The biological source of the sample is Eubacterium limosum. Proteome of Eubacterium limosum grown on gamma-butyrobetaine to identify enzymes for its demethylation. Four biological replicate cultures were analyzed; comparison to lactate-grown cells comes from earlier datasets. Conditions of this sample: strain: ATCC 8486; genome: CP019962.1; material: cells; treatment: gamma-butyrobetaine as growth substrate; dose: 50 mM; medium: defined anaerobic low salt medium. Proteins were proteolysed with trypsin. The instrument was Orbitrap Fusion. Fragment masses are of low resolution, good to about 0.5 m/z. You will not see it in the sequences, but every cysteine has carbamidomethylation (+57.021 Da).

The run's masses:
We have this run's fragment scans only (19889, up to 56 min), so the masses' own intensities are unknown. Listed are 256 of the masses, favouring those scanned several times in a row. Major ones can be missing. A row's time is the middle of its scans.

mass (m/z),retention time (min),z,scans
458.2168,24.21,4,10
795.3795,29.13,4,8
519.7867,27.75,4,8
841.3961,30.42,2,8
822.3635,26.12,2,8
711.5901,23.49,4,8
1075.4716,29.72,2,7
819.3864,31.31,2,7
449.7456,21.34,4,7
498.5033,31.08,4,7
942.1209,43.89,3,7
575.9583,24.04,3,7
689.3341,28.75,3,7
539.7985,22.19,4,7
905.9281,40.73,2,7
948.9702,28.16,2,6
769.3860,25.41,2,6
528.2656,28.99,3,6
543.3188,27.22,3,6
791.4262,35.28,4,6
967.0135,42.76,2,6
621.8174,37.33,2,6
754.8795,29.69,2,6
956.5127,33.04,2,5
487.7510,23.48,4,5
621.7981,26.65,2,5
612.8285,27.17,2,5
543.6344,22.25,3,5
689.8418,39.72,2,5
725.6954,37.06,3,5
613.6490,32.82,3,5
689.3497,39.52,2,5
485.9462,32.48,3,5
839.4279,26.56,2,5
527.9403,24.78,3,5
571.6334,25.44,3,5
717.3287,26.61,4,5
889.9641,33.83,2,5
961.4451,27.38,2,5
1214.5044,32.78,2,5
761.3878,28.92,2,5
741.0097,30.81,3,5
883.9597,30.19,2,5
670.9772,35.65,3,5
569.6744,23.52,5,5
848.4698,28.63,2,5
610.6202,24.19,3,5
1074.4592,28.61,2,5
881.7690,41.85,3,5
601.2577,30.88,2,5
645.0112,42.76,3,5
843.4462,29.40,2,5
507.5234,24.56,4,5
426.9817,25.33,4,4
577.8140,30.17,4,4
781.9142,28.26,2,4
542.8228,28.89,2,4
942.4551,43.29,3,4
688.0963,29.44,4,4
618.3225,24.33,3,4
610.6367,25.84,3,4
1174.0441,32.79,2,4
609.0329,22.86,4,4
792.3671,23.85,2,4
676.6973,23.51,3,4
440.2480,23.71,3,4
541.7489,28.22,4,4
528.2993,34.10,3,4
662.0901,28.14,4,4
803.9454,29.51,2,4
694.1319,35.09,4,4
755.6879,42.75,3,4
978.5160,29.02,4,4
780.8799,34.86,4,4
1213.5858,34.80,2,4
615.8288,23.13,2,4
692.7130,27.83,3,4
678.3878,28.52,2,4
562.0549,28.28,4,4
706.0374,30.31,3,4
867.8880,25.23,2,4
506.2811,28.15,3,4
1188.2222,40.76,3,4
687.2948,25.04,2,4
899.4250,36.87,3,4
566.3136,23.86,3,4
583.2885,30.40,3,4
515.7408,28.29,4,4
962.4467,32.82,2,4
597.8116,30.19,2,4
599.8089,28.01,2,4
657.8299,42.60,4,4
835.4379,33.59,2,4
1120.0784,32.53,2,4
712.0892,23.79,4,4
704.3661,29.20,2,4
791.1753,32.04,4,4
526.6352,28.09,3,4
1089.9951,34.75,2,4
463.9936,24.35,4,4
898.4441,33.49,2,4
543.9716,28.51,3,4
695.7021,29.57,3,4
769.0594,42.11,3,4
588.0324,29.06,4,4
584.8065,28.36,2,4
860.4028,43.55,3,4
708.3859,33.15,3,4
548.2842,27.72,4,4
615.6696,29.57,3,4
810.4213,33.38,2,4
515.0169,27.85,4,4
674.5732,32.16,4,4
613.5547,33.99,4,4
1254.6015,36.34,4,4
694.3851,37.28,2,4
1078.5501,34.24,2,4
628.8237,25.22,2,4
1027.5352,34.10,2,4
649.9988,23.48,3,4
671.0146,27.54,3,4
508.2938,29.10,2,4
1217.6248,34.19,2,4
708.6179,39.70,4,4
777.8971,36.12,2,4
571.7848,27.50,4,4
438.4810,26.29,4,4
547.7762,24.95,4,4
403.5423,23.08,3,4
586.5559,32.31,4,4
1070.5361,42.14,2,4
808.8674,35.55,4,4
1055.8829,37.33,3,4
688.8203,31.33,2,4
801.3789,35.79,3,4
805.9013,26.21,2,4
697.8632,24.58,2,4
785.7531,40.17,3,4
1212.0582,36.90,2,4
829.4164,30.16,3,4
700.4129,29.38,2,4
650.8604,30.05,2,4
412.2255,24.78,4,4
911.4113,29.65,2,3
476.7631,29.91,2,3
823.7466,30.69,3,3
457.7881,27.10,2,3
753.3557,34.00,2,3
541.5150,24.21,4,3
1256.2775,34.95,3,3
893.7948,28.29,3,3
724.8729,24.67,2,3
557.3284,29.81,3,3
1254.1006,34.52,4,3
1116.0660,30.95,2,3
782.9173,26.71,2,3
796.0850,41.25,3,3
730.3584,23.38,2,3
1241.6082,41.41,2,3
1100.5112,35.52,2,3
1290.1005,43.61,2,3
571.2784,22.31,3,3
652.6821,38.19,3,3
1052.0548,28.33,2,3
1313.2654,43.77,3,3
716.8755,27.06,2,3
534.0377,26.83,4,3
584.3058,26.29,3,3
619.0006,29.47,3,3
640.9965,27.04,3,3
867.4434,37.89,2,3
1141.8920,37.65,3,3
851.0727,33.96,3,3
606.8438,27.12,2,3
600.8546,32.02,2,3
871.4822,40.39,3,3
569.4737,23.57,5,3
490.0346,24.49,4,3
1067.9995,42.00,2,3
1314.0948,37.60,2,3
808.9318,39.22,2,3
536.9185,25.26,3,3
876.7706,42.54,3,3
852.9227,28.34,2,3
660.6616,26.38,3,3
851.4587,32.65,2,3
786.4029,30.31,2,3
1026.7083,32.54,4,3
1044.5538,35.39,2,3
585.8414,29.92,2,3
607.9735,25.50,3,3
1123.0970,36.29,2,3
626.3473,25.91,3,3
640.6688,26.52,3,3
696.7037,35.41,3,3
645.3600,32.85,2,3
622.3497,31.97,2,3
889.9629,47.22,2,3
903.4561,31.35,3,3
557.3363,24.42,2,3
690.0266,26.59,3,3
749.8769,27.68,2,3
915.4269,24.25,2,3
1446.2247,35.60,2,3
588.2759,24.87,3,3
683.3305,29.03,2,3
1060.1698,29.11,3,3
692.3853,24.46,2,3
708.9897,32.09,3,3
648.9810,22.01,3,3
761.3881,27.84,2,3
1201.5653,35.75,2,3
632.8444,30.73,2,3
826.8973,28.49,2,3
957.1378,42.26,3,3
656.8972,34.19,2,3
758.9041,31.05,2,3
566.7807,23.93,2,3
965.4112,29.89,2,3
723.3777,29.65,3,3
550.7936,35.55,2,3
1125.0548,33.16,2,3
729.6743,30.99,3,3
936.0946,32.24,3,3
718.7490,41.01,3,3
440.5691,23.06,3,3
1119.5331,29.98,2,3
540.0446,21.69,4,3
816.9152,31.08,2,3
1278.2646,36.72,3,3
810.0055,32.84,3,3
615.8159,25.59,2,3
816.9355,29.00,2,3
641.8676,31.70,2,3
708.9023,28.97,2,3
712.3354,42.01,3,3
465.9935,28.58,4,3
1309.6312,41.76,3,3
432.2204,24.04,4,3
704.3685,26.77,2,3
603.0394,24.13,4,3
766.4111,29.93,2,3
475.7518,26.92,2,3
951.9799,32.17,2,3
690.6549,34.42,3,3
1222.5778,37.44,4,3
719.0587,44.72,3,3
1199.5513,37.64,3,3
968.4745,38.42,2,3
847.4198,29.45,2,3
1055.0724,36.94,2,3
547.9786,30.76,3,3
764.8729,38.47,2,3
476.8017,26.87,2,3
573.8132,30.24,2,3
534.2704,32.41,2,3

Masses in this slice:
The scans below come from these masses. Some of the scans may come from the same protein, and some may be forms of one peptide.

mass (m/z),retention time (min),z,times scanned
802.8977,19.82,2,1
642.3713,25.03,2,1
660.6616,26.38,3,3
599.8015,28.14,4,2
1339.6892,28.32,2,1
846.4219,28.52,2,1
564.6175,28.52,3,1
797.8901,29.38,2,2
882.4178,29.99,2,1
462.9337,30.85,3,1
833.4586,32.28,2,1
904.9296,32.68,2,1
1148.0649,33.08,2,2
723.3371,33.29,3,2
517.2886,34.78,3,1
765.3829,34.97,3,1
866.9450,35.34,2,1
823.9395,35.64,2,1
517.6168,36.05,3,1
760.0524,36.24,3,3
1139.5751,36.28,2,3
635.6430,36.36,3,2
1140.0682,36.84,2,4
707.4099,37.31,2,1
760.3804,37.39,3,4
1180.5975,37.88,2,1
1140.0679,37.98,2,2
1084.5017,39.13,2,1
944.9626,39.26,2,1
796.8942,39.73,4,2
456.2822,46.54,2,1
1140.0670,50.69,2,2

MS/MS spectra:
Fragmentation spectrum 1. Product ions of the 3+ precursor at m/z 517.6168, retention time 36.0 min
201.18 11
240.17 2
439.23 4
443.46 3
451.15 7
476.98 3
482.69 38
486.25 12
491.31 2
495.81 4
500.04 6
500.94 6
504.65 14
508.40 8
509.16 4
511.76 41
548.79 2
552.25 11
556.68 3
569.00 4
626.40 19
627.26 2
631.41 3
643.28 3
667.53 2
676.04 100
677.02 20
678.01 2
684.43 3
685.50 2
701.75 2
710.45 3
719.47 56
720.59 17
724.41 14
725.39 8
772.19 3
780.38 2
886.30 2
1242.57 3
Assignment: LSVN(deam)EVKDILEKY [high, 95%]
From: NADH-quinone oxidoreductase subunit E (B2M23_11915, A0AAC9QV83)
Peak assignments: b2 = 201.18, y3 = 439.23, y11³⁺ = 451.15, b9-H2O²⁺ = 491.31, y8²⁺ = 504.65, parent-H2O³⁺ = 511.76, y4 = 552.25, b10²⁺ = 556.68, y9²⁺ = 569.00, y10²⁺ = 626.40, b6 = 643.28, y11²⁺ = 676.04, y12-H2O²⁺ = 710.45, y12²⁺ = 719.47, y6 = 780.38, b8 = 886.30

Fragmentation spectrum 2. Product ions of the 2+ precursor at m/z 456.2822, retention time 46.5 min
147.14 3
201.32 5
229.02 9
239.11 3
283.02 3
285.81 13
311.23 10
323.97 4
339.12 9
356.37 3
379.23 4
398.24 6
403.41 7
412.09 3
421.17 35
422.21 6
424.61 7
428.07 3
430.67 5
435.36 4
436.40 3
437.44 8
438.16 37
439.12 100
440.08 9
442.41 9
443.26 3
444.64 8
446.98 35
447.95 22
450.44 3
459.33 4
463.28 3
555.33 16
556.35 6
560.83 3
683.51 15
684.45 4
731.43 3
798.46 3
Assignment: ELPVNVIK [low, 60%]
From: EAL domain-containing protein (PTZ04_13715, A0ABT5UR97), if the peptide is right
Peak assignments: y1 = 147.14, b4-H2O = 421.17, b4-H2O isotope = 422.21, b4 = 439.12, b4 isotope = 440.08, parent-H2O²⁺ = 446.98, y5-NH3 = 555.33, y5-NH3 isotope = 556.35

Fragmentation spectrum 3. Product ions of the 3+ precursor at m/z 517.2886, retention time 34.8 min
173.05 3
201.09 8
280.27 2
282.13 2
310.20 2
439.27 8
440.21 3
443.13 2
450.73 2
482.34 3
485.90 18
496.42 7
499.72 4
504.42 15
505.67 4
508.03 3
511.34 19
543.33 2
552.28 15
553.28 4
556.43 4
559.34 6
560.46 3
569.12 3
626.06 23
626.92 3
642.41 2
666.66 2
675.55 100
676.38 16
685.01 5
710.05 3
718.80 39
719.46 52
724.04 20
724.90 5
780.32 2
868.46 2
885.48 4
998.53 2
Relative to scan 1, the neutral mass is about 0.98 Da lighter. Shared peaks include scan 1's b10²⁺, y3, y4, y6, y8²⁺, y9²⁺, y10²⁺ and y11²⁺.
Assignment: LSVNEVKDILEKY [very high, 99%]
From: NADH-quinone oxidoreductase subunit E (B2M23_11915, A0AAC9QV83)
Peak assignments: a2 = 173.05, b2 = 201.09, y2 = 310.20, y3 = 439.27, y3 isotope = 440.21, b9²⁺ = 499.72, y8²⁺ = 504.42, parent-H2O³⁺ = 511.34, b5 = 543.33, y4 = 552.28, y4 isotope = 553.28, b10²⁺ = 556.43, y9²⁺ = 569.12, y10²⁺ = 626.06, b6 = 642.41, y11²⁺ = 675.55, b12²⁺ = 685.01, y12-H2O²⁺ = 710.05, y12²⁺ = 718.80, y6 = 780.32, b8 = 885.48, b9 = 998.53

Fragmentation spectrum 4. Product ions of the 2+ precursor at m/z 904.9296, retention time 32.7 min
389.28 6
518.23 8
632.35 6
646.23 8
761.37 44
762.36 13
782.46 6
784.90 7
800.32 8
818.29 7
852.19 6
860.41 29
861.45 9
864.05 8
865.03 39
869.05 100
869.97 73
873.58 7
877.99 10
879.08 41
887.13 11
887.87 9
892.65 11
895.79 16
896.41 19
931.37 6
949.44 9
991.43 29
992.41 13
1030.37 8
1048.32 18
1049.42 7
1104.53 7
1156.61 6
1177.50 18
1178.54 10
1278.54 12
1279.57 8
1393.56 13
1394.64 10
Assignment: STNLDTWMVDQETIR [very high, 99%]
From: Cobyrinate a,c-diamide synthase (cbiA, A0AAC9QV61)
Peak assignments: y3 = 389.28, y4 = 518.23, b6 = 632.35, y5 = 646.23, y6 = 761.37, y6 isotope = 762.36, b7-H2O = 800.32, b7 = 818.29, y7 = 860.41, y7 isotope = 861.45, parent-H2O²⁺ = 895.79, b8-H2O = 931.37, b8 = 949.44, y8 = 991.43, y8 isotope = 992.41, b9-H2O = 1030.37, b9 = 1048.32, b9 isotope = 1049.42, y9 = 1177.50, y9 isotope = 1178.54, y10 = 1278.54, y10 isotope = 1279.57, y11 = 1393.56, y11 isotope = 1394.64

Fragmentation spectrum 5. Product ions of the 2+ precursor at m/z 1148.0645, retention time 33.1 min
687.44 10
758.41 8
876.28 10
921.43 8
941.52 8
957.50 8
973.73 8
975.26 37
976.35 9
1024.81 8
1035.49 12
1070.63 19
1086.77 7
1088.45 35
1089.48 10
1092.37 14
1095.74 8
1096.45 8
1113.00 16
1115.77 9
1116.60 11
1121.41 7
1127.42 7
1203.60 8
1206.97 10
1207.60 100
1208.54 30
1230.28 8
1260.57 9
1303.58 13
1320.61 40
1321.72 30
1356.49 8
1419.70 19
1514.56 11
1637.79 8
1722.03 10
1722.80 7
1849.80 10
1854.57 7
Assignment: SLQDVDM(ox)AVIN(deam)GNYALQADLK [very high, 99%]
From: Lipoprotein (B2M23_12520, A0AAC9QV52)
Peak assignments: y6 = 687.44, y7 = 758.41, b8 = 876.28, y8 = 921.43, b9-H2O = 957.50, b9 = 975.26, b9 isotope = 976.35, y9 = 1035.49, b10 = 1088.45, b10 isotope = 1089.48, y10 = 1092.37, b11 = 1203.60, y11 = 1207.60, y11 isotope = 1208.54, b12 = 1260.57, y12-NH3 = 1303.58, y12 = 1320.61, y12 isotope = 1321.72, b13-H2O = 1356.49, y13 = 1419.70, y15 = 1637.79, b17 = 1849.80

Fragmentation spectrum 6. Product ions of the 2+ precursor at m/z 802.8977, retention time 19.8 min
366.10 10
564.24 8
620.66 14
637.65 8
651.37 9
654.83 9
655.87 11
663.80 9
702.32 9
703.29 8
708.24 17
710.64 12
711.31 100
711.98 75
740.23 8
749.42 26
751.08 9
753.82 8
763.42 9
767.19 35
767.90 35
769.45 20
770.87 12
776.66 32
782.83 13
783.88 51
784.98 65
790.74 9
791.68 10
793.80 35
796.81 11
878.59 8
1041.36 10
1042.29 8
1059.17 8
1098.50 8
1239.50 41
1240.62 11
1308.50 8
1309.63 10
Assignment: FIEDTYQGSVVSIF [high, 90%]
From: Lipoprotein (B2M23_12520, A0AAC9QV52)
Peak assignments: y3 = 366.10, y5 = 564.24, y6 = 651.37, y7 = 708.24, b6 = 769.45, parent-H2O²⁺ = 793.80, b9 = 1041.36, b9 isotope = 1042.29, b11 = 1239.50, b11 isotope = 1240.62, b12-H2O = 1308.50

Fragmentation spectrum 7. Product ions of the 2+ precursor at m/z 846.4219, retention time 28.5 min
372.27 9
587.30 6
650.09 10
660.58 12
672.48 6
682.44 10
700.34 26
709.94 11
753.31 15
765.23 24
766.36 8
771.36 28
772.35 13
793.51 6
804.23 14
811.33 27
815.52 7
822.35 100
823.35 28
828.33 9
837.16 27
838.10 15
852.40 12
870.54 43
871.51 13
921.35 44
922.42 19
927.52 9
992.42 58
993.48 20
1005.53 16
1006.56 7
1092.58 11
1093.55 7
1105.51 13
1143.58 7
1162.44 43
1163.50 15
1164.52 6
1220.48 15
Assignment: VTDTLGLAVGDTTEDGK [very high, 99%]
From: NADH-quinone oxidoreductase subunit E (B2M23_11915, A0AAC9QV83)
Peak assignments: b6 = 587.30, a7 = 672.48, b7-H2O = 682.44, b7 = 700.34, b8-H2O = 753.31, y7 = 765.23, y7 isotope = 766.36, b8 = 771.36, b8 isotope = 772.35, y8-H2O = 804.23, y8 = 822.35, y8 isotope = 823.35, b9-H2O = 852.40, b9 = 870.54, b9 isotope = 871.51, y9 = 921.35, y9 isotope = 922.42, b10 = 927.52, y10 = 992.42, y10 isotope = 993.48, y11 = 1105.51, b12 = 1143.58, y12 = 1162.44, y12 isotope = 1163.50

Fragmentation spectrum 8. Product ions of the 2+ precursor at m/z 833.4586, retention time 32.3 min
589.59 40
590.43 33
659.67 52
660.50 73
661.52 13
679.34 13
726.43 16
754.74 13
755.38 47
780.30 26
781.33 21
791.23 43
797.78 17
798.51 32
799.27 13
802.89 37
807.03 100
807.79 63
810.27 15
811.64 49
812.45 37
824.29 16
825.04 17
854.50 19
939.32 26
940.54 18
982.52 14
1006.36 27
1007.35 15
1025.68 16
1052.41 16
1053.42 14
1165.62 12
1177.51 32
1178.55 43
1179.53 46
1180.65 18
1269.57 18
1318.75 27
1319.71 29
Assignment: LLGIDQNSVTTTLYK [high, 90%]
From: TetR family transcriptional regulator (B2M23_01870, A0AAC9QRK4)
Peak assignments: y6 = 726.43, y11 = 1269.57

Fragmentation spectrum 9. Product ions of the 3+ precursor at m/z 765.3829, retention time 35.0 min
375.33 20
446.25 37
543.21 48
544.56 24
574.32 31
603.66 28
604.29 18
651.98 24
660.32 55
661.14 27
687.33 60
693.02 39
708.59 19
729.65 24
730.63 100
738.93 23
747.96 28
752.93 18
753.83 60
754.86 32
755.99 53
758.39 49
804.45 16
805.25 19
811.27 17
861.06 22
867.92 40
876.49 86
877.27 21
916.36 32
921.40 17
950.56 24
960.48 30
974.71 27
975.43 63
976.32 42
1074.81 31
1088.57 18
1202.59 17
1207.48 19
Against scan 5, the neutral mass is about 0.99 Da lighter. The peaks in common include that scan's b9, b10, y7 and y8.
Assignment: SLQDVDM(ox)AVINGNYALQADLK [very high, 99%]
From: Lipoprotein (B2M23_12520, A0AAC9QV52)
Peak assignments: y3 = 375.33, y4 = 446.25, b5 = 543.21, b10²⁺ = 544.56, y5 = 574.32, y11²⁺ = 603.66, y12²⁺ = 660.32, y6 or b13²⁺ = 687.33, y7 = 758.39, b15²⁺ = 804.45, b7 = 805.25, b16²⁺ = 861.06, y16²⁺ = 876.49, y8 = 921.40, b18²⁺ = 960.48, y18-H2O²⁺ = 974.71, b9 = 975.43, b9 isotope = 976.32, b20²⁺ = 1074.81, b10 = 1088.57, b11 = 1202.59

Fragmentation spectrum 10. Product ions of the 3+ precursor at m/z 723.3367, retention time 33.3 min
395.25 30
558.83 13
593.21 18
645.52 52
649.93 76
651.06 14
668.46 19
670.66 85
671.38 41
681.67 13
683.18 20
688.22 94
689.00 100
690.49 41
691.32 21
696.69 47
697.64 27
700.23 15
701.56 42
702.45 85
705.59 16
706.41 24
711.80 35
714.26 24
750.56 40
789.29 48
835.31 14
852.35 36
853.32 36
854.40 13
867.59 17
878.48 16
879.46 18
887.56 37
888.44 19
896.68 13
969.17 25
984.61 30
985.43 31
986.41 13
Assignment: CVGACGLAPVMSINEDVYGR [low, 60%]
From: NADH-quinone oxidoreductase subunit E (B2M23_11915, A0AAC9QV83), if the peptide is right
Peak assignments: y3 = 395.25, b11²⁺ = 558.83, b12-H2O²⁺ = 593.21, b13-H2O²⁺ = 649.93, y12²⁺ = 690.49, b7-H2O = 700.23, b8 = 789.29, y7-NH3 = 835.31, y7 = 852.35, b17-H2O²⁺ = 878.48, b17²⁺ = 887.56, b18²⁺ = 969.17, b10 = 985.43, b10 isotope = 986.41

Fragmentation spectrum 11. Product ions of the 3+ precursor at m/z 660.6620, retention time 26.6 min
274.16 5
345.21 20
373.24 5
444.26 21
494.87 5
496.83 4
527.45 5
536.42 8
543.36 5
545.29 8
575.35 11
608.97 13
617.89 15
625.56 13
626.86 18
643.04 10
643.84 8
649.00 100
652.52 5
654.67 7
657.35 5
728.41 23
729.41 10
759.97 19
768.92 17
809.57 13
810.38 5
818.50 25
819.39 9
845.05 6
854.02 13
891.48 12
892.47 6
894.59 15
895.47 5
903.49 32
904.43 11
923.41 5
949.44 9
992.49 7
Assignment: EEKDSEAAQTYANVVAVR [very high, 99%]
From: Lipoprotein (B2M23_12520, A0AAC9QV52)
Peak assignments: y2 = 274.16, y3 = 345.21, y4 = 444.26, b9²⁺ = 494.87, y9²⁺ = 496.83, b10-H2O²⁺ = 536.42, y5 = 543.36, b10²⁺ = 545.29, b11-H2O²⁺ or y17³⁺ = 617.89, b11²⁺ = 626.86, parent-H2O³⁺ = 654.67, y6 = 657.35, y7 = 728.41, y7 isotope = 729.41, b14-H2O²⁺ = 759.97, b14²⁺ = 768.92, b15-H2O²⁺ = 809.57, b15²⁺ = 818.50, b16-H2O²⁺ = 845.05, b16²⁺ = 854.02, y8 = 891.48, y8 isotope = 892.47, b17-H2O²⁺ = 894.59, b17²⁺ = 903.49, y9 = 992.49

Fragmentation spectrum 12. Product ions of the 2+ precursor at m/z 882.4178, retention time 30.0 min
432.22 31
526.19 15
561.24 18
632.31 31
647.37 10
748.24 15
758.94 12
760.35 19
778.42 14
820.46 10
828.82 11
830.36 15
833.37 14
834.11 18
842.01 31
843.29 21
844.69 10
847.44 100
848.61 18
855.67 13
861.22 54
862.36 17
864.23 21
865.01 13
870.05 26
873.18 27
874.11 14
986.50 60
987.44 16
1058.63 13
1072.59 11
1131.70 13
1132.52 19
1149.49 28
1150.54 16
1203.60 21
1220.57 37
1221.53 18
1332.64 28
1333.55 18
Assignment: DDLSIAYTPGVAEPCR [high, 90%]
From: NADP-dependent malic enzyme (PTZ04_01990, A0ABT5UJE9)
Peak assignments: y3 = 432.22, b5-H2O = 526.19, y4 = 561.24, y5 = 632.31, b7-H2O = 760.35, b7 = 778.42, y9 = 986.50, y9 isotope = 987.44, b11 = 1132.52, y10 = 1149.49, y10 isotope = 1150.54, b12 = 1203.60, y11 = 1220.57, y11 isotope = 1221.53, b13 = 1332.64, b13 isotope = 1333.55

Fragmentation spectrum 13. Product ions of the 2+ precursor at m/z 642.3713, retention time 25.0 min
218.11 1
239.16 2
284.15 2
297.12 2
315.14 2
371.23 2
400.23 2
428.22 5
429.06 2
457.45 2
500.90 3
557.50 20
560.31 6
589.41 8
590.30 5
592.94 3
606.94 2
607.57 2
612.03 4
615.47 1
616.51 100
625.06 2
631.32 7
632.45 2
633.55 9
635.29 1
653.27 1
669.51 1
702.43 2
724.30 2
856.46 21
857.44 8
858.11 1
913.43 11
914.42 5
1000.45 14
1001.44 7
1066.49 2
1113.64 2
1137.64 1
Assignment: VAISGPGAAGTAIAK [very high, 99%]
From: NADP-dependent malic enzyme (PTZ04_01990, A0ABT5UJE9)
Peak assignments: y2 = 218.11, b3 = 284.15, a5 = 400.23, b5 = 428.22, y12²⁺ = 500.90, y13²⁺ = 557.50, y6 = 560.31, y14²⁺ = 592.94, y7 = 631.32, y7 isotope = 632.45, parent-H2O²⁺ = 633.55, b8-H2O = 635.29, b8 = 653.27, b9 = 724.30, y10 = 856.46, y10 isotope = 857.44, y11 = 913.43, y11 isotope = 914.42, y12 = 1000.45, y12 isotope = 1001.44, b13 = 1066.49, b14 = 1137.64

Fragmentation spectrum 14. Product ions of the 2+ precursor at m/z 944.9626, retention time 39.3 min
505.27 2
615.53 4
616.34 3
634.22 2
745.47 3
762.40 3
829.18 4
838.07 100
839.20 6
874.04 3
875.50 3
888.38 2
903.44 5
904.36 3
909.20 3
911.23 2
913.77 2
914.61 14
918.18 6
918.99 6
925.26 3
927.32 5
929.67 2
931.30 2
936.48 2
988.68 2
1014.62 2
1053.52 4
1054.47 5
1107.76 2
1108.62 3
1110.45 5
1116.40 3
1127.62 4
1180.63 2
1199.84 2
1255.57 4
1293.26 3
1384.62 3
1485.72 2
Assignment: DVPGCLMQILQETQEK [very high, 99%]
From: NADH-quinone oxidoreductase subunit E (B2M23_11915, A0AAC9QV83)
Peak assignments: y4 = 505.27, y5 = 634.22, y6 = 762.40, y14²⁺ = 838.07, y7 = 875.50, y8 = 988.68, b9 = 1014.62, b10-NH3 = 1110.45, b10 = 1127.62, b11 = 1255.57, b12 = 1384.62, b13 = 1485.72

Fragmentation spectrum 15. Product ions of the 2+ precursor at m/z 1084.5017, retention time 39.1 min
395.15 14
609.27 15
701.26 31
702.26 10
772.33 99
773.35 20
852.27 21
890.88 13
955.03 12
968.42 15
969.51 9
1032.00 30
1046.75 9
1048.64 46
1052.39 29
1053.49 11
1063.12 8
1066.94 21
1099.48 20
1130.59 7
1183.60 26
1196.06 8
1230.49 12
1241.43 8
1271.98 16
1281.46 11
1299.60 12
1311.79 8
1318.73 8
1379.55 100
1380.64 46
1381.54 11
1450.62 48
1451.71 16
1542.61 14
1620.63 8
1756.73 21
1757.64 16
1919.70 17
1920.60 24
Assignment: CVGACGLAPVMSINEDVYGR [very high, 99%]
From: NADH-quinone oxidoreductase subunit E (B2M23_11915, A0AAC9QV83)
Peak assignments: y3 = 395.15, y5 = 609.27, y7 = 852.27, y16²⁺ = 890.88, y18²⁺ = 955.03, y9 = 1052.39, y9 isotope = 1053.49, y10 = 1183.60, y12 = 1379.55, y12 isotope = 1380.64, y13 = 1450.62, y13 isotope = 1451.71, b15-NH3 = 1542.61, y15 = 1620.63, b17-NH3 = 1756.73, b17-NH3 isotope = 1757.64, b18-NH3 = 1919.70, b18-NH3 isotope = 1920.60

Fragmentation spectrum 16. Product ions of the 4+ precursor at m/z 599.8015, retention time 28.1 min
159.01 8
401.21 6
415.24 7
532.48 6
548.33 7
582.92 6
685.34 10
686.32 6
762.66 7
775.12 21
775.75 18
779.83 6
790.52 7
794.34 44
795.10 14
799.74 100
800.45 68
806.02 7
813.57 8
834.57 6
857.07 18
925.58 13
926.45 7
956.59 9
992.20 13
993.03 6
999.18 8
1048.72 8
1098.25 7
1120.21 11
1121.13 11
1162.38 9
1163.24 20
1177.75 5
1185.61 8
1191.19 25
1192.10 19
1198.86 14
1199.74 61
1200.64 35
Assignment: no confident match

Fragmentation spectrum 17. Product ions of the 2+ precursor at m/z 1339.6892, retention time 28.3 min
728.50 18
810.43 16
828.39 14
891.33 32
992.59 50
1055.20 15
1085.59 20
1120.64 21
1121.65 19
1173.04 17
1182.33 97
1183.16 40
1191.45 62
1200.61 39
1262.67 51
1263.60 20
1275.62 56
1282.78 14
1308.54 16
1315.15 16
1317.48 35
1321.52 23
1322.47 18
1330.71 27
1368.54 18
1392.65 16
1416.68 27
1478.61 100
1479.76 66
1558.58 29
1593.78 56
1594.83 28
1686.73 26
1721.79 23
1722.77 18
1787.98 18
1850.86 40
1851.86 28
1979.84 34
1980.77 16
Relative to scan 11, this peptide measures about 698.40 Da heavier. Recurring here: scan 11's y7, y8 and y9.
Assignment: VTDALAKEEKDSEAAQTYANVVAVR [very high, 99%]
From: Lipoprotein (B2M23_12520, A0AAC9QV52)
Peak assignments: y7 = 728.50, b8-H2O = 810.43, b8 = 828.39, y8 = 891.33, y9 = 992.59, b10 = 1085.59, y10 = 1120.64, y10 isotope = 1121.65, y22-H2O²⁺ = 1173.04, y22²⁺ = 1182.33, y11 = 1191.45, b11 = 1200.61, y12 = 1262.67, y12 isotope = 1263.60, parent-H2O²⁺ = 1330.71, b13 = 1416.68, y14 = 1478.61, y14 isotope = 1479.76, b15 = 1558.58, y15 = 1593.78, y15 isotope = 1594.83, b16 = 1686.73, y16 = 1721.79, y16 isotope = 1722.77, b17 = 1787.98, y17 = 1850.86, y17 isotope = 1851.86, y18 = 1979.84, y18 isotope = 1980.77

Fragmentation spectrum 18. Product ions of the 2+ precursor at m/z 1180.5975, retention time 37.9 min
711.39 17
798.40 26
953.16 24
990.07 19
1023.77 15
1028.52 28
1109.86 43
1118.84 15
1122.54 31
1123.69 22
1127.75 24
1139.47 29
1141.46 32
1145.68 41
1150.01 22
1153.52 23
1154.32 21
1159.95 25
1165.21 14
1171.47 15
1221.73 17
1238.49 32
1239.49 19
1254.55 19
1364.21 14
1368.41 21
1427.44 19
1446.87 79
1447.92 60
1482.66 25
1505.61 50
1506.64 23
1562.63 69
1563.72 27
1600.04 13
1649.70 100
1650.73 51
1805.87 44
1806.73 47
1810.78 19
Assignment: GADVLVGVSGPGIVTEEMVASMNK [high, 90%]
From: NADP-dependent malic enzyme (PTZ04_01990, A0ABT5UJE9)
Peak assignments: b8 = 711.39, b9 = 798.40, y19²⁺ = 953.16, b13 = 1122.54, b13 isotope = 1123.69, y10 = 1139.47, parent-H2O²⁺ = 1171.47, b14 = 1221.73, y11 = 1238.49, y11 isotope = 1239.49, y14 = 1505.61, y14 isotope = 1506.64, y15 = 1562.63, y15 isotope = 1563.72, y16 = 1649.70, y16 isotope = 1650.73, y18 = 1805.87, y18 isotope = 1806.73, b19 = 1810.78

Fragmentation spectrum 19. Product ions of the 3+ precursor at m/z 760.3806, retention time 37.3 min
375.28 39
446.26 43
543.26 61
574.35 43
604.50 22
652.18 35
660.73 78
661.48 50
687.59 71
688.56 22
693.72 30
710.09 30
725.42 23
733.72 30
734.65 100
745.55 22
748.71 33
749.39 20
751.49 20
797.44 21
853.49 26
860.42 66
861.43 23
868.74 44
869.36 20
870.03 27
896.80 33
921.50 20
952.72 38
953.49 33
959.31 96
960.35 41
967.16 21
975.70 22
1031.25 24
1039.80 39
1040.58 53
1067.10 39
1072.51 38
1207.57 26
Compared with scan 5, the neutral mass is about 15.99 Da lighter. Shared peaks include that scan's y6, y8 and y11. Moved by the same mass: that scan's b8 to 860.42, b9 to 959.31, b10 to 1072.51.
Assignment: SLQDVDMAVIN(deam)GNYALQADLK [moderate, 75%]; SLQDVDMAVINGN(deam)YALQADLK [very low, 20%]
The fragments leave the site open.
From: Lipoprotein (B2M23_12520, A0AAC9QV52)
Peak assignments for the first candidate: y3 = 375.28, y4 = 446.26, b5 = 543.26, y5 = 574.35, y11²⁺ = 604.50, y12²⁺ = 660.73, y6 = 687.59, y6 isotope = 688.56, b16²⁺ = 853.49, b8 = 860.42, b8 isotope = 861.43, y16²⁺ = 868.74, y8 = 921.50, b9 = 959.31, b9 isotope = 960.35, y18-H2O²⁺ = 967.16, y19-H2O²⁺ = 1031.25, y19²⁺ = 1039.80, b20²⁺ = 1067.10, b10 = 1072.51, y11 = 1207.57

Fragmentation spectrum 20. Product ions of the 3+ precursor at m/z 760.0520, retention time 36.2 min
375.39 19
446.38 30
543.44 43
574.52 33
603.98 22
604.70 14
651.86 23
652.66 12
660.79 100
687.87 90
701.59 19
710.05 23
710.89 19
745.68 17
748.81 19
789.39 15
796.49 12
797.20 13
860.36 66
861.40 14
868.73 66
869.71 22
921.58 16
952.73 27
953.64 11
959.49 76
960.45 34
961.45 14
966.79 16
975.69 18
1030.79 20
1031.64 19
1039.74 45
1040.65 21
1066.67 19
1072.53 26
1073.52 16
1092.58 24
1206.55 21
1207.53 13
Relative to scan 9, the neutral mass is about 15.99 Da lighter. Shared peaks include that scan's b5, y3, y4, y5, y8, y11²⁺ and y12²⁺. Shifted by that mass, divided by the ion's charge: that scan's b7 to 789.39, b9 to 959.49, b10 to 1072.53, b15²⁺ to 796.49, b18²⁺ to 952.73.
Assignment: SLQDVDMAVINGNYALQADLK [very high, 99%]
From: Lipoprotein (B2M23_12520, A0AAC9QV52)
Peak assignments: y3 = 375.39, y4 = 446.38, b5 = 543.44, y5 = 574.52, y11²⁺ = 603.98, y12²⁺ = 660.79, y13²⁺ = 710.05, y14²⁺ = 745.68, b7 = 789.39, b15²⁺ = 796.49, b8 = 860.36, b8 isotope = 861.40, y16²⁺ = 868.73, y8 = 921.58, b18²⁺ = 952.73, b9 = 959.49, b9 isotope = 960.45, y18-H2O²⁺ = 966.79, y18²⁺ = 975.69, y19-H2O²⁺ = 1030.79, y19²⁺ = 1039.74, b20²⁺ = 1066.67, b10 = 1072.53, b10 isotope = 1073.52, y10 = 1092.58, y11 = 1206.55, y11 isotope = 1207.53

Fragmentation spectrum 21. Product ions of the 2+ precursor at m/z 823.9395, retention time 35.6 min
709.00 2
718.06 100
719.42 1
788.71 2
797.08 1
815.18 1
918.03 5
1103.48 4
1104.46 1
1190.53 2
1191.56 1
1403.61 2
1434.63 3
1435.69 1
Assignment: LVPFSPLEDYELPK [high, 90%]
From: Cobyrinate a,c-diamide synthase (cbiA, A0AAC9QV61)
Peak assignments: y12²⁺ = 718.06, y9 = 1103.48, y9 isotope = 1104.46, b12 = 1403.61, y12 = 1434.63, y12 isotope = 1435.69

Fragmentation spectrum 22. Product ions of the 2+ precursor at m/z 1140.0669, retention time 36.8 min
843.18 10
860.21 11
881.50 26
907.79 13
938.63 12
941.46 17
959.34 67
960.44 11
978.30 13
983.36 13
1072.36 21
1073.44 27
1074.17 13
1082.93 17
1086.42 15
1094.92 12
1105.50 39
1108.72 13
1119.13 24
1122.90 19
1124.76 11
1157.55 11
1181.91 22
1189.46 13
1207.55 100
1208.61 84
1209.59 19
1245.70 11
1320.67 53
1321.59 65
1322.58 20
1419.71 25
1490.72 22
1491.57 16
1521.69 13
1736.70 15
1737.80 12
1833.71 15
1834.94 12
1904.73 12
Relative to scan 20, the neutral mass is about 0.99 Da heavier. The peaks in common include scan 20's b8, b9 and b10.
Assignment: SLQDVDMAVIN(deam)GNYALQADLK [moderate, 75%]; SLQDVDMAVINGN(deam)YALQADLK [very low, 10%]
The fragments leave the site open.
From: Lipoprotein (B2M23_12520, A0AAC9QV52)
Peak assignments for the first candidate: b8-NH3 = 843.18, b8 = 860.21, b9-H2O = 941.46, b9 = 959.34, b9 isotope = 960.44, b10 = 1072.36, y11-H2O = 1189.46, y11 = 1207.55, y11 isotope = 1208.61, y12 = 1320.67, y13 = 1419.71, y14 = 1490.72, y14 isotope = 1491.57, b14 = 1521.69, y16 = 1736.70, y16 isotope = 1737.80, b17 = 1833.71, b18 = 1904.73

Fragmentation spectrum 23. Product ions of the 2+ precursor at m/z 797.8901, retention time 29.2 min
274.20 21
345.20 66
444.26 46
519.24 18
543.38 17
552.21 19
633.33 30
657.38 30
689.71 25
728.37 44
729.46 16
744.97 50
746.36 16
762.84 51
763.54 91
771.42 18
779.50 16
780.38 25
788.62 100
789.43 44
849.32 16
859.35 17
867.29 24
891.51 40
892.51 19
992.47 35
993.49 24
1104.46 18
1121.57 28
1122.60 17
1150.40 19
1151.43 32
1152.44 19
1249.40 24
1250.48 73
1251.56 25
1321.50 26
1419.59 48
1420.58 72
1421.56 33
Against scan 11, the neutral mass is about 385.20 Da lighter. Shared peaks include scan 11's y2, y3, y4, y5, y6, y7, y8 and y9.
Assignment: DSEAAQ(deam)TYANVVAVR [high, 95%]
From: Lipoprotein (B2M23_12520, A0AAC9QV52)
Peak assignments: y2 = 274.20, y3 = 345.20, y4 = 444.26, y5 = 543.38, y10-H2O²⁺ = 552.21, y6 = 657.38, y7 = 728.37, y7 isotope = 729.46, parent-H2O²⁺ = 788.62, b8-H2O = 849.32, b8 = 867.29, y8 = 891.51, y8 isotope = 892.51, y9 = 992.47, y9 isotope = 993.49, y10-NH3 = 1104.46, y10 = 1121.57, y10 isotope = 1122.60, b11 = 1151.43, b11 isotope = 1152.44, b12 = 1250.48, b12 isotope = 1251.56, b13 = 1321.50, b14 = 1420.58, b14 isotope = 1421.56

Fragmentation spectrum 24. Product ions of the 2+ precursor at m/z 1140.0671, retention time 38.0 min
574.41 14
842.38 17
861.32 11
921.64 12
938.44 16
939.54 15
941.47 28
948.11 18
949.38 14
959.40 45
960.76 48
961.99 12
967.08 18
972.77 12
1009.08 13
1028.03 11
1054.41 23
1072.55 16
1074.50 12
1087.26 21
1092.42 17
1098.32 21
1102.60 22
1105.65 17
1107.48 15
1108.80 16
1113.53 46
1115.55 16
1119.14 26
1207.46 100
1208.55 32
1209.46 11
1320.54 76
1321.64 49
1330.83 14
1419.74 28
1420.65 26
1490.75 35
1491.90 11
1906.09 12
Relative to scan 20, the neutral mass is about 0.99 Da heavier. Recurring here: that scan's b9, b10, y5, y8 and y10.
Assignment: SLQDVDMAVIN(deam)GNYALQADLK [high, 90%]
From: Lipoprotein (B2M23_12520, A0AAC9QV52)
Peak assignments: y5 = 574.41, b8-H2O = 842.38, y8 = 921.64, b9-H2O = 941.47, b9 = 959.40, y18-H2O²⁺ = 967.08, b10-H2O = 1054.41, b10 = 1072.55, y10-H2O = 1074.50, y10 = 1092.42, y11 = 1207.46, y11 isotope = 1208.55, y12 = 1320.54, y12 isotope = 1321.64, y13 = 1419.74, y13 isotope = 1420.65, y14 = 1490.75, y14 isotope = 1491.90

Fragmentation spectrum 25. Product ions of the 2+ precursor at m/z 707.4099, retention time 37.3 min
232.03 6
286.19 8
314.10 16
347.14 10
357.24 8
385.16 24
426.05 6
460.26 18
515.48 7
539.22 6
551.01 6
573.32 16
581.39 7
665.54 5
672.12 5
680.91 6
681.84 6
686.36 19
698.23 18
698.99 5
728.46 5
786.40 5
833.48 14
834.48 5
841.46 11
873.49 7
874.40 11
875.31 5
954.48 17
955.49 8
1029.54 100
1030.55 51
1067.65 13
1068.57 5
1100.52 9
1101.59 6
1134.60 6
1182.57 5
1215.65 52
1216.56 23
Assignment: VVDAPVFLIIDGR [very high, 99%]
From: Cobyrinate a,c-diamide synthase (cbiA, A0AAC9QV61)
Peak assignments: y2 = 232.03, a3 = 286.19, b3 = 314.10, y3 = 347.14, a4 = 357.24, b4 = 385.16, y4 = 460.26, y9²⁺ = 515.48, y10²⁺ = 551.01, y5 = 573.32, b6 = 581.39, y6 = 686.36, parent-H2O²⁺ = 698.23, b7 = 728.46, y7 = 833.48, y7 isotope = 834.48, b8 = 841.46, b9 = 954.48, b9 isotope = 955.49, y9 = 1029.54, y9 isotope = 1030.55, b10 = 1067.65, b10 isotope = 1068.57, y10 = 1100.52, y10 isotope = 1101.59, b11 = 1182.57, y11 = 1215.65, y11 isotope = 1216.56

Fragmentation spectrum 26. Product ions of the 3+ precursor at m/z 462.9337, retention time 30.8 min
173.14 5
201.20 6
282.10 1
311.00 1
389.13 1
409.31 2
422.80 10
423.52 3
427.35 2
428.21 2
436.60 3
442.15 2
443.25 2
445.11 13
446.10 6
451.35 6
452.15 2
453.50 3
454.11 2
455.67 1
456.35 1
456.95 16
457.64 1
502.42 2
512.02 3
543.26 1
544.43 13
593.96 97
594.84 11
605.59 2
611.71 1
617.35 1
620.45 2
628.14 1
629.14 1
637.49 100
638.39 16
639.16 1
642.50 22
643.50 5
Against scan 3, this peptide measures about 163.06 Da lighter. Recurring here: that scan's b2 and b6. Shifted by that mass, divided by the ion's charge: that scan's y8²⁺ to 422.80 (y7²⁺ here), y10²⁺ to 544.43 (y9²⁺ here), y11²⁺ to 593.96 (y10²⁺ here), y12²⁺ to 637.49 (y11²⁺ here).
Assignment: LSVNEVKDILEK [very high, 99%]
From: NADH-quinone oxidoreductase subunit E (B2M23_11915, A0AAC9QV83)
Peak assignments: a2 = 173.14, b2 = 201.20, y7²⁺ = 422.80, parent-H2O³⁺ = 456.95, y9²⁺ = 544.43, y10²⁺ = 593.96, y11²⁺ = 637.49, b6 = 642.50, b6 isotope = 643.50

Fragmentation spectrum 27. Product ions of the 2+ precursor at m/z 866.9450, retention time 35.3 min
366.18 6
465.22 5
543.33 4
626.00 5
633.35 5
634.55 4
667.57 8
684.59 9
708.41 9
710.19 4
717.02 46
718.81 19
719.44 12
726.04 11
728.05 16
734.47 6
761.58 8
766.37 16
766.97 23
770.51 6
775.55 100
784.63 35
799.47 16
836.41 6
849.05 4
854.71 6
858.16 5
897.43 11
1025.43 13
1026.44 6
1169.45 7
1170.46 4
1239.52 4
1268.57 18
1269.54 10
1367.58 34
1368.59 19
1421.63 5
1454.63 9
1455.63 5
Against scan 6, the neutral mass is about 128.09 Da heavier. The peaks in common include scan 6's y3 and y7. Shifted by that mass: scan 6's b6 to 897.43 (b7 here), b9 to 1169.45 (b10 here), b11 to 1367.58 (b12 here).
Assignment: KFIEDTYQGSVVSIF [very high, 99%]
From: Lipoprotein (B2M23_12520, A0AAC9QV52)
Peak assignments: y3 = 366.18, y4 = 465.22, b12²⁺ = 684.59, y7 = 708.41, b13-H2O²⁺ = 718.81, b13²⁺ = 728.05, b6 = 734.47, b14-H2O²⁺ = 775.55, b14²⁺ = 784.63, y8 = 836.41, b7 = 897.43, b8 = 1025.43, b8 isotope = 1026.44, b10 = 1169.45, b10 isotope = 1170.46, b11 = 1268.57, b11 isotope = 1269.54, b12 = 1367.58, b12 isotope = 1368.59, b13 = 1454.63, b13 isotope = 1455.63

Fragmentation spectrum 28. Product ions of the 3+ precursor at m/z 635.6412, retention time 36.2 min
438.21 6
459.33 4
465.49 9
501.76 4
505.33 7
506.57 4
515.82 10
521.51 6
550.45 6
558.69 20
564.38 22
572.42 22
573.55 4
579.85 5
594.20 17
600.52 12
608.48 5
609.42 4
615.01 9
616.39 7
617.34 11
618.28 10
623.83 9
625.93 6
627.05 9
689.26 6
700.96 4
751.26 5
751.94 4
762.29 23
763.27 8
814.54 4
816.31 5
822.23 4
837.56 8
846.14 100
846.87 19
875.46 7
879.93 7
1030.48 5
Against scan 14, the neutral mass is about 15.99 Da heavier. The peaks in common include scan 14's y4, y6 and y7. Moved by the same mass, divided by the ion's charge: scan 14's b9 to 1030.48, y14²⁺ to 846.14.
Assignment: DVPGCLM(ox)QILQETQEK [high, 90%]
From: NADH-quinone oxidoreductase subunit E (B2M23_11915, A0AAC9QV83)
Peak assignments: b8²⁺ = 459.33, y4 = 505.33, b9²⁺ = 515.82, y9²⁺ = 558.69, b10²⁺ = 572.42, y5-H2O = 616.39, y5-NH3 = 617.34, b12²⁺ = 700.96, y6 = 762.29, y6 isotope = 763.27, y14²⁺ = 846.14, y7 = 875.46, b15²⁺ = 879.93, b9 = 1030.48

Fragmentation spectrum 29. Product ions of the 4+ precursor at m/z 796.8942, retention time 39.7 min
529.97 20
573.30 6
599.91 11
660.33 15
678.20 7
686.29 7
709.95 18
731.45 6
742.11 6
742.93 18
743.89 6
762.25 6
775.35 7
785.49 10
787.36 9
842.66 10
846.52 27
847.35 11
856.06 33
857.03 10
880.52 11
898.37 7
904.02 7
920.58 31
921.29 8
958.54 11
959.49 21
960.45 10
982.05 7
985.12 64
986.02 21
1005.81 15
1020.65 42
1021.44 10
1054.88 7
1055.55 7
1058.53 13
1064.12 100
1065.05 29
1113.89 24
Assignment: VAAAYAIADLVSAEELNEDYVMPSPFDKR [very high, 99%]
From: NADP-dependent malic enzyme (PTZ04_01990, A0ABT5UJE9)
Peak assignments: b12²⁺ = 573.30, b7 = 660.33, y18³⁺ = 709.95, b16-H2O²⁺ = 785.49, y22³⁺ or b17-H2O²⁺ = 842.66, y7 or b9 = 846.52, y14²⁺ = 856.06, y15²⁺ = 920.58, b10 = 959.49, y16²⁺ = 985.12, y27³⁺ = 1005.81, y17²⁺ = 1020.65, b11 = 1058.53, y18²⁺ = 1064.12, y19²⁺ = 1113.89

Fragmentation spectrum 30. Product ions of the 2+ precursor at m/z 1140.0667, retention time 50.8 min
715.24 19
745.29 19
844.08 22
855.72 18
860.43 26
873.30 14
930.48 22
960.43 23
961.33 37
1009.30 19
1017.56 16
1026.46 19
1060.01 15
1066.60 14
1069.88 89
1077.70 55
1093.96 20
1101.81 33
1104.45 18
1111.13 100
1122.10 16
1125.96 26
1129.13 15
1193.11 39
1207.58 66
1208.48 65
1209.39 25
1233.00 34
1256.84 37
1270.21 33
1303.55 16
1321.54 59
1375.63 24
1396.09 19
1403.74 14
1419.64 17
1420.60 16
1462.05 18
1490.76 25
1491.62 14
Assignment: SLQDVDMAVIN(deam)GNYALQADLK [very low, 15%]; SLQDVDMAVINGN(deam)YALQADLK [very low, 10%]
The fragments leave the site open.
From: Lipoprotein (B2M23_12520, A0AAC9QV52), if the peptide is right
Peak assignments for the first candidate: b8 = 860.43, y9-H2O = 1017.56, y11 = 1207.58, y12-NH3 = 1303.55, y13 = 1419.64, y13 isotope = 1420.60, y14 = 1490.76, y14 isotope = 1491.62

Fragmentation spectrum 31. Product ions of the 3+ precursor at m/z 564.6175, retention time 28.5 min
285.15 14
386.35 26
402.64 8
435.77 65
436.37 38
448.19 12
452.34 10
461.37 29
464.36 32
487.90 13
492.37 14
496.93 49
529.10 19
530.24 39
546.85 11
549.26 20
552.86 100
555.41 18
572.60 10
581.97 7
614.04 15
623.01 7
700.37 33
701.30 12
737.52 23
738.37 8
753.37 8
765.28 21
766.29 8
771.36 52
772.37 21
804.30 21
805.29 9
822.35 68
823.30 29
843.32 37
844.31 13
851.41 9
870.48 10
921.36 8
The same neutral mass as scan 7, in a different charge state and at about the same time. The peaks in common include that scan's b7, b8, b9, y7, y8 and y9.
Assignment: VTDTLGLAVGDTTEDGK [very high, 99%]
From: NADH-quinone oxidoreductase subunit E (B2M23_11915, A0AAC9QV83)
Peak assignments: b8²⁺ = 386.35, y8-H2O²⁺ = 402.64, b9²⁺ = 435.77, y4 = 448.19, y9-H2O²⁺ = 452.34, y9²⁺ = 461.37, b10²⁺ = 464.36, y10-H2O²⁺ = 487.90, y10²⁺ = 496.93, b5 = 530.24, y5 = 549.26, y12²⁺ = 581.97, b13-H2O²⁺ = 614.04, b13²⁺ = 623.01, b7 = 700.37, b7 isotope = 701.30, y15-H2O²⁺ = 737.52, b8-H2O = 753.37, y7 = 765.28, y7 isotope = 766.29, b8 = 771.36, b8 isotope = 772.37, y8-H2O = 804.30, y8-H2O isotope = 805.29, y8 = 822.35, y8 isotope = 823.30, b9 = 870.48, y9 = 921.36

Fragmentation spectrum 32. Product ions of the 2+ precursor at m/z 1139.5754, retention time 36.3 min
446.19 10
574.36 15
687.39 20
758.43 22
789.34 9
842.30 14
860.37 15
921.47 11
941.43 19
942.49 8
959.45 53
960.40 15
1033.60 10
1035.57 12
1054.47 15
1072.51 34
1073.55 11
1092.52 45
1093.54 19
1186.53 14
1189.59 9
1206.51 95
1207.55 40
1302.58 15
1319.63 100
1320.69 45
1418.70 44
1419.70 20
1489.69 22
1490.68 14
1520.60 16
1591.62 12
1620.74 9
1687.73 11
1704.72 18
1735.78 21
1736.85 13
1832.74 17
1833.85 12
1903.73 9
Same neutral mass as scan 20, at another charge and at about the same time. Recurring here: that scan's b8, b9, b10, y4, y5, y8, y10 and y11.
Assignment: SLQDVDMAVINGNYALQADLK [very high, 99%]
From: Lipoprotein (B2M23_12520, A0AAC9QV52)
Peak assignments: y4 = 446.19, y5 = 574.36, y6 = 687.39, y7 = 758.43, b7 = 789.34, b8-H2O = 842.30, b8 = 860.37, y8 = 921.47, b9-H2O = 941.43, b9-H2O isotope = 942.49, b9 = 959.45, b9 isotope = 960.40, y9 = 1035.57, b10-H2O = 1054.47, b10 = 1072.51, b10 isotope = 1073.55, y10 = 1092.52, y10 isotope = 1093.54, b11 = 1186.53, y11-NH3 = 1189.59, y11 = 1206.51, y11 isotope = 1207.55, y12-NH3 = 1302.58, y12 = 1319.63, y12 isotope = 1320.69, y13 = 1418.70, y13 isotope = 1419.70, y14 = 1489.69, y14 isotope = 1490.68, b14 = 1520.60, b15 = 1591.62, y15 = 1620.74, b16-NH3 = 1687.73, b16 = 1704.72, y16 = 1735.78, y16 isotope = 1736.85, b17 = 1832.74, b17 isotope = 1833.85, b18 = 1903.73

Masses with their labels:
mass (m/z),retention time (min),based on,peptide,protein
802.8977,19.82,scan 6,FIEDTYQGSVVSIF,Lipoprotein (A0AAC9QV52)
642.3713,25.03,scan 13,VAISGPGAAGTAIAK,NADP-dependent malic enzyme (A0ABT5UJE9)
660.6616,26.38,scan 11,EEKDSEAAQTYANVVAVR,Lipoprotein (A0AAC9QV52)
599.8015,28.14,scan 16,not assigned,-
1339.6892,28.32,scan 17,VTDALAKEEKDSEAAQTYANVVAVR,Lipoprotein (A0AAC9QV52)
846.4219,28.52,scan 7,VTDTLGLAVGDTTEDGK,NADH-quinone oxidoreductase subunit E (A0AAC9QV83)
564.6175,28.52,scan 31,VTDTLGLAVGDTTEDGK,NADH-quinone oxidoreductase subunit E (A0AAC9QV83)
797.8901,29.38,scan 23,DSEAAQ(deam)TYANVVAVR,Lipoprotein (A0AAC9QV52)
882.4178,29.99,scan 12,DDLSIAYTPGVAEPCR,NADP-dependent malic enzyme (A0ABT5UJE9)
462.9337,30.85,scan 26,LSVNEVKDILEK,NADH-quinone oxidoreductase subunit E (A0AAC9QV83)
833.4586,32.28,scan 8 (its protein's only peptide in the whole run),LLGIDQNSVTTTLYK,TetR family transcriptional regulator (A0AAC9QRK4) (rests on one peptide)
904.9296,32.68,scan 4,STNLDTWMVDQETIR,cbiA
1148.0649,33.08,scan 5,SLQDVDM(ox)AVIN(deam)GNYALQADLK,Lipoprotein (A0AAC9QV52)
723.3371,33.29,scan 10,CVGACGLAPVMSINEDVYGR (uncertain),"NADH-quinone oxidoreductase subunit E (A0AAC9QV83), if the peptide is right"
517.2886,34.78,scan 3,LSVNEVKDILEKY,NADH-quinone oxidoreductase subunit E (A0AAC9QV83)
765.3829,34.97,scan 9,SLQDVDM(ox)AVINGNYALQADLK,Lipoprotein (A0AAC9QV52)
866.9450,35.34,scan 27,KFIEDTYQGSVVSIF,Lipoprotein (A0AAC9QV52)
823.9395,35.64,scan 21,LVPFSPLEDYELPK,cbiA
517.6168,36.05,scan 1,LSVN(deam)EVKDILEKY,NADH-quinone oxidoreductase subunit E (A0AAC9QV83)
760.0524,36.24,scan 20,SLQDVDMAVINGNYALQADLK,Lipoprotein (A0AAC9QV52)
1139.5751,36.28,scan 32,SLQDVDMAVINGNYALQADLK,Lipoprotein (A0AAC9QV52)
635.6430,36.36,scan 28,DVPGCLM(ox)QILQETQEK,NADH-quinone oxidoreductase subunit E (A0AAC9QV83)
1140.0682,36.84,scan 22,SLQDVDMAVIN(deam)GNYALQADLK (site uncertain),Lipoprotein (A0AAC9QV52)
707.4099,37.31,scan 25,VVDAPVFLIIDGR,cbiA
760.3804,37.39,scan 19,SLQDVDMAVIN(deam)GNYALQADLK (site uncertain),Lipoprotein (A0AAC9QV52)
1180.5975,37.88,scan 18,GADVLVGVSGPGIVTEEMVASMNK,NADP-dependent malic enzyme (A0ABT5UJE9)
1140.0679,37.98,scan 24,SLQDVDMAVIN(deam)GNYALQADLK,Lipoprotein (A0AAC9QV52)
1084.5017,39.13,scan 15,CVGACGLAPVMSINEDVYGR,NADH-quinone oxidoreductase subunit E (A0AAC9QV83)
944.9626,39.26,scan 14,DVPGCLMQILQETQEK,NADH-quinone oxidoreductase subunit E (A0AAC9QV83)
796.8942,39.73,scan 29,VAAAYAIADLVSAEELNEDYVMPSPFDKR,NADP-dependent malic enzyme (A0ABT5UJE9)
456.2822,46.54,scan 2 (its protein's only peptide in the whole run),ELPVNVIK (uncertain),"EAL domain-containing protein (A0ABT5UR97), if the peptide is right (rests on one peptide)"
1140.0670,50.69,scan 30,SLQDVDMAVIN(deam)GNYALQADLK (only a guess),"Lipoprotein (A0AAC9QV52), if the peptide is right"

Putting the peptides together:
- Scans 1, 3, 7, 14, 15, 26, 28 and 31: 5 peptides of NADH-quinone oxidoreductase subunit E (B2M23_11915, A0AAC9QV83). These scans cover residues 33-48, 111-127 and 135-167 of its 167 residues. Scan 10 may belong here too.
- Scans 4, 21 and 25: 3 peptides of Cobyrinate a,c-diamide synthase (cbiA, A0AAC9QV61). These scans cover residues 56-70, 110-122 and 276-289 of its 462 residues.
- Scans 5, 6, 9, 11, 17, 19, 20, 22, 23, 24, 27 and 32: 6 peptides of Lipoprotein (B2M23_12520, A0AAC9QV52). These scans cover residues 195-240 and 263-277 of its 277 residues. Scan 30 may belong here too.
- Scans 12, 13, 18 and 29: 4 peptides of NADP-dependent malic enzyme (PTZ04_01990, A0ABT5UJE9). These scans cover residues 30-45, 187-201, 253-276 and 341-369 of its 387 residues.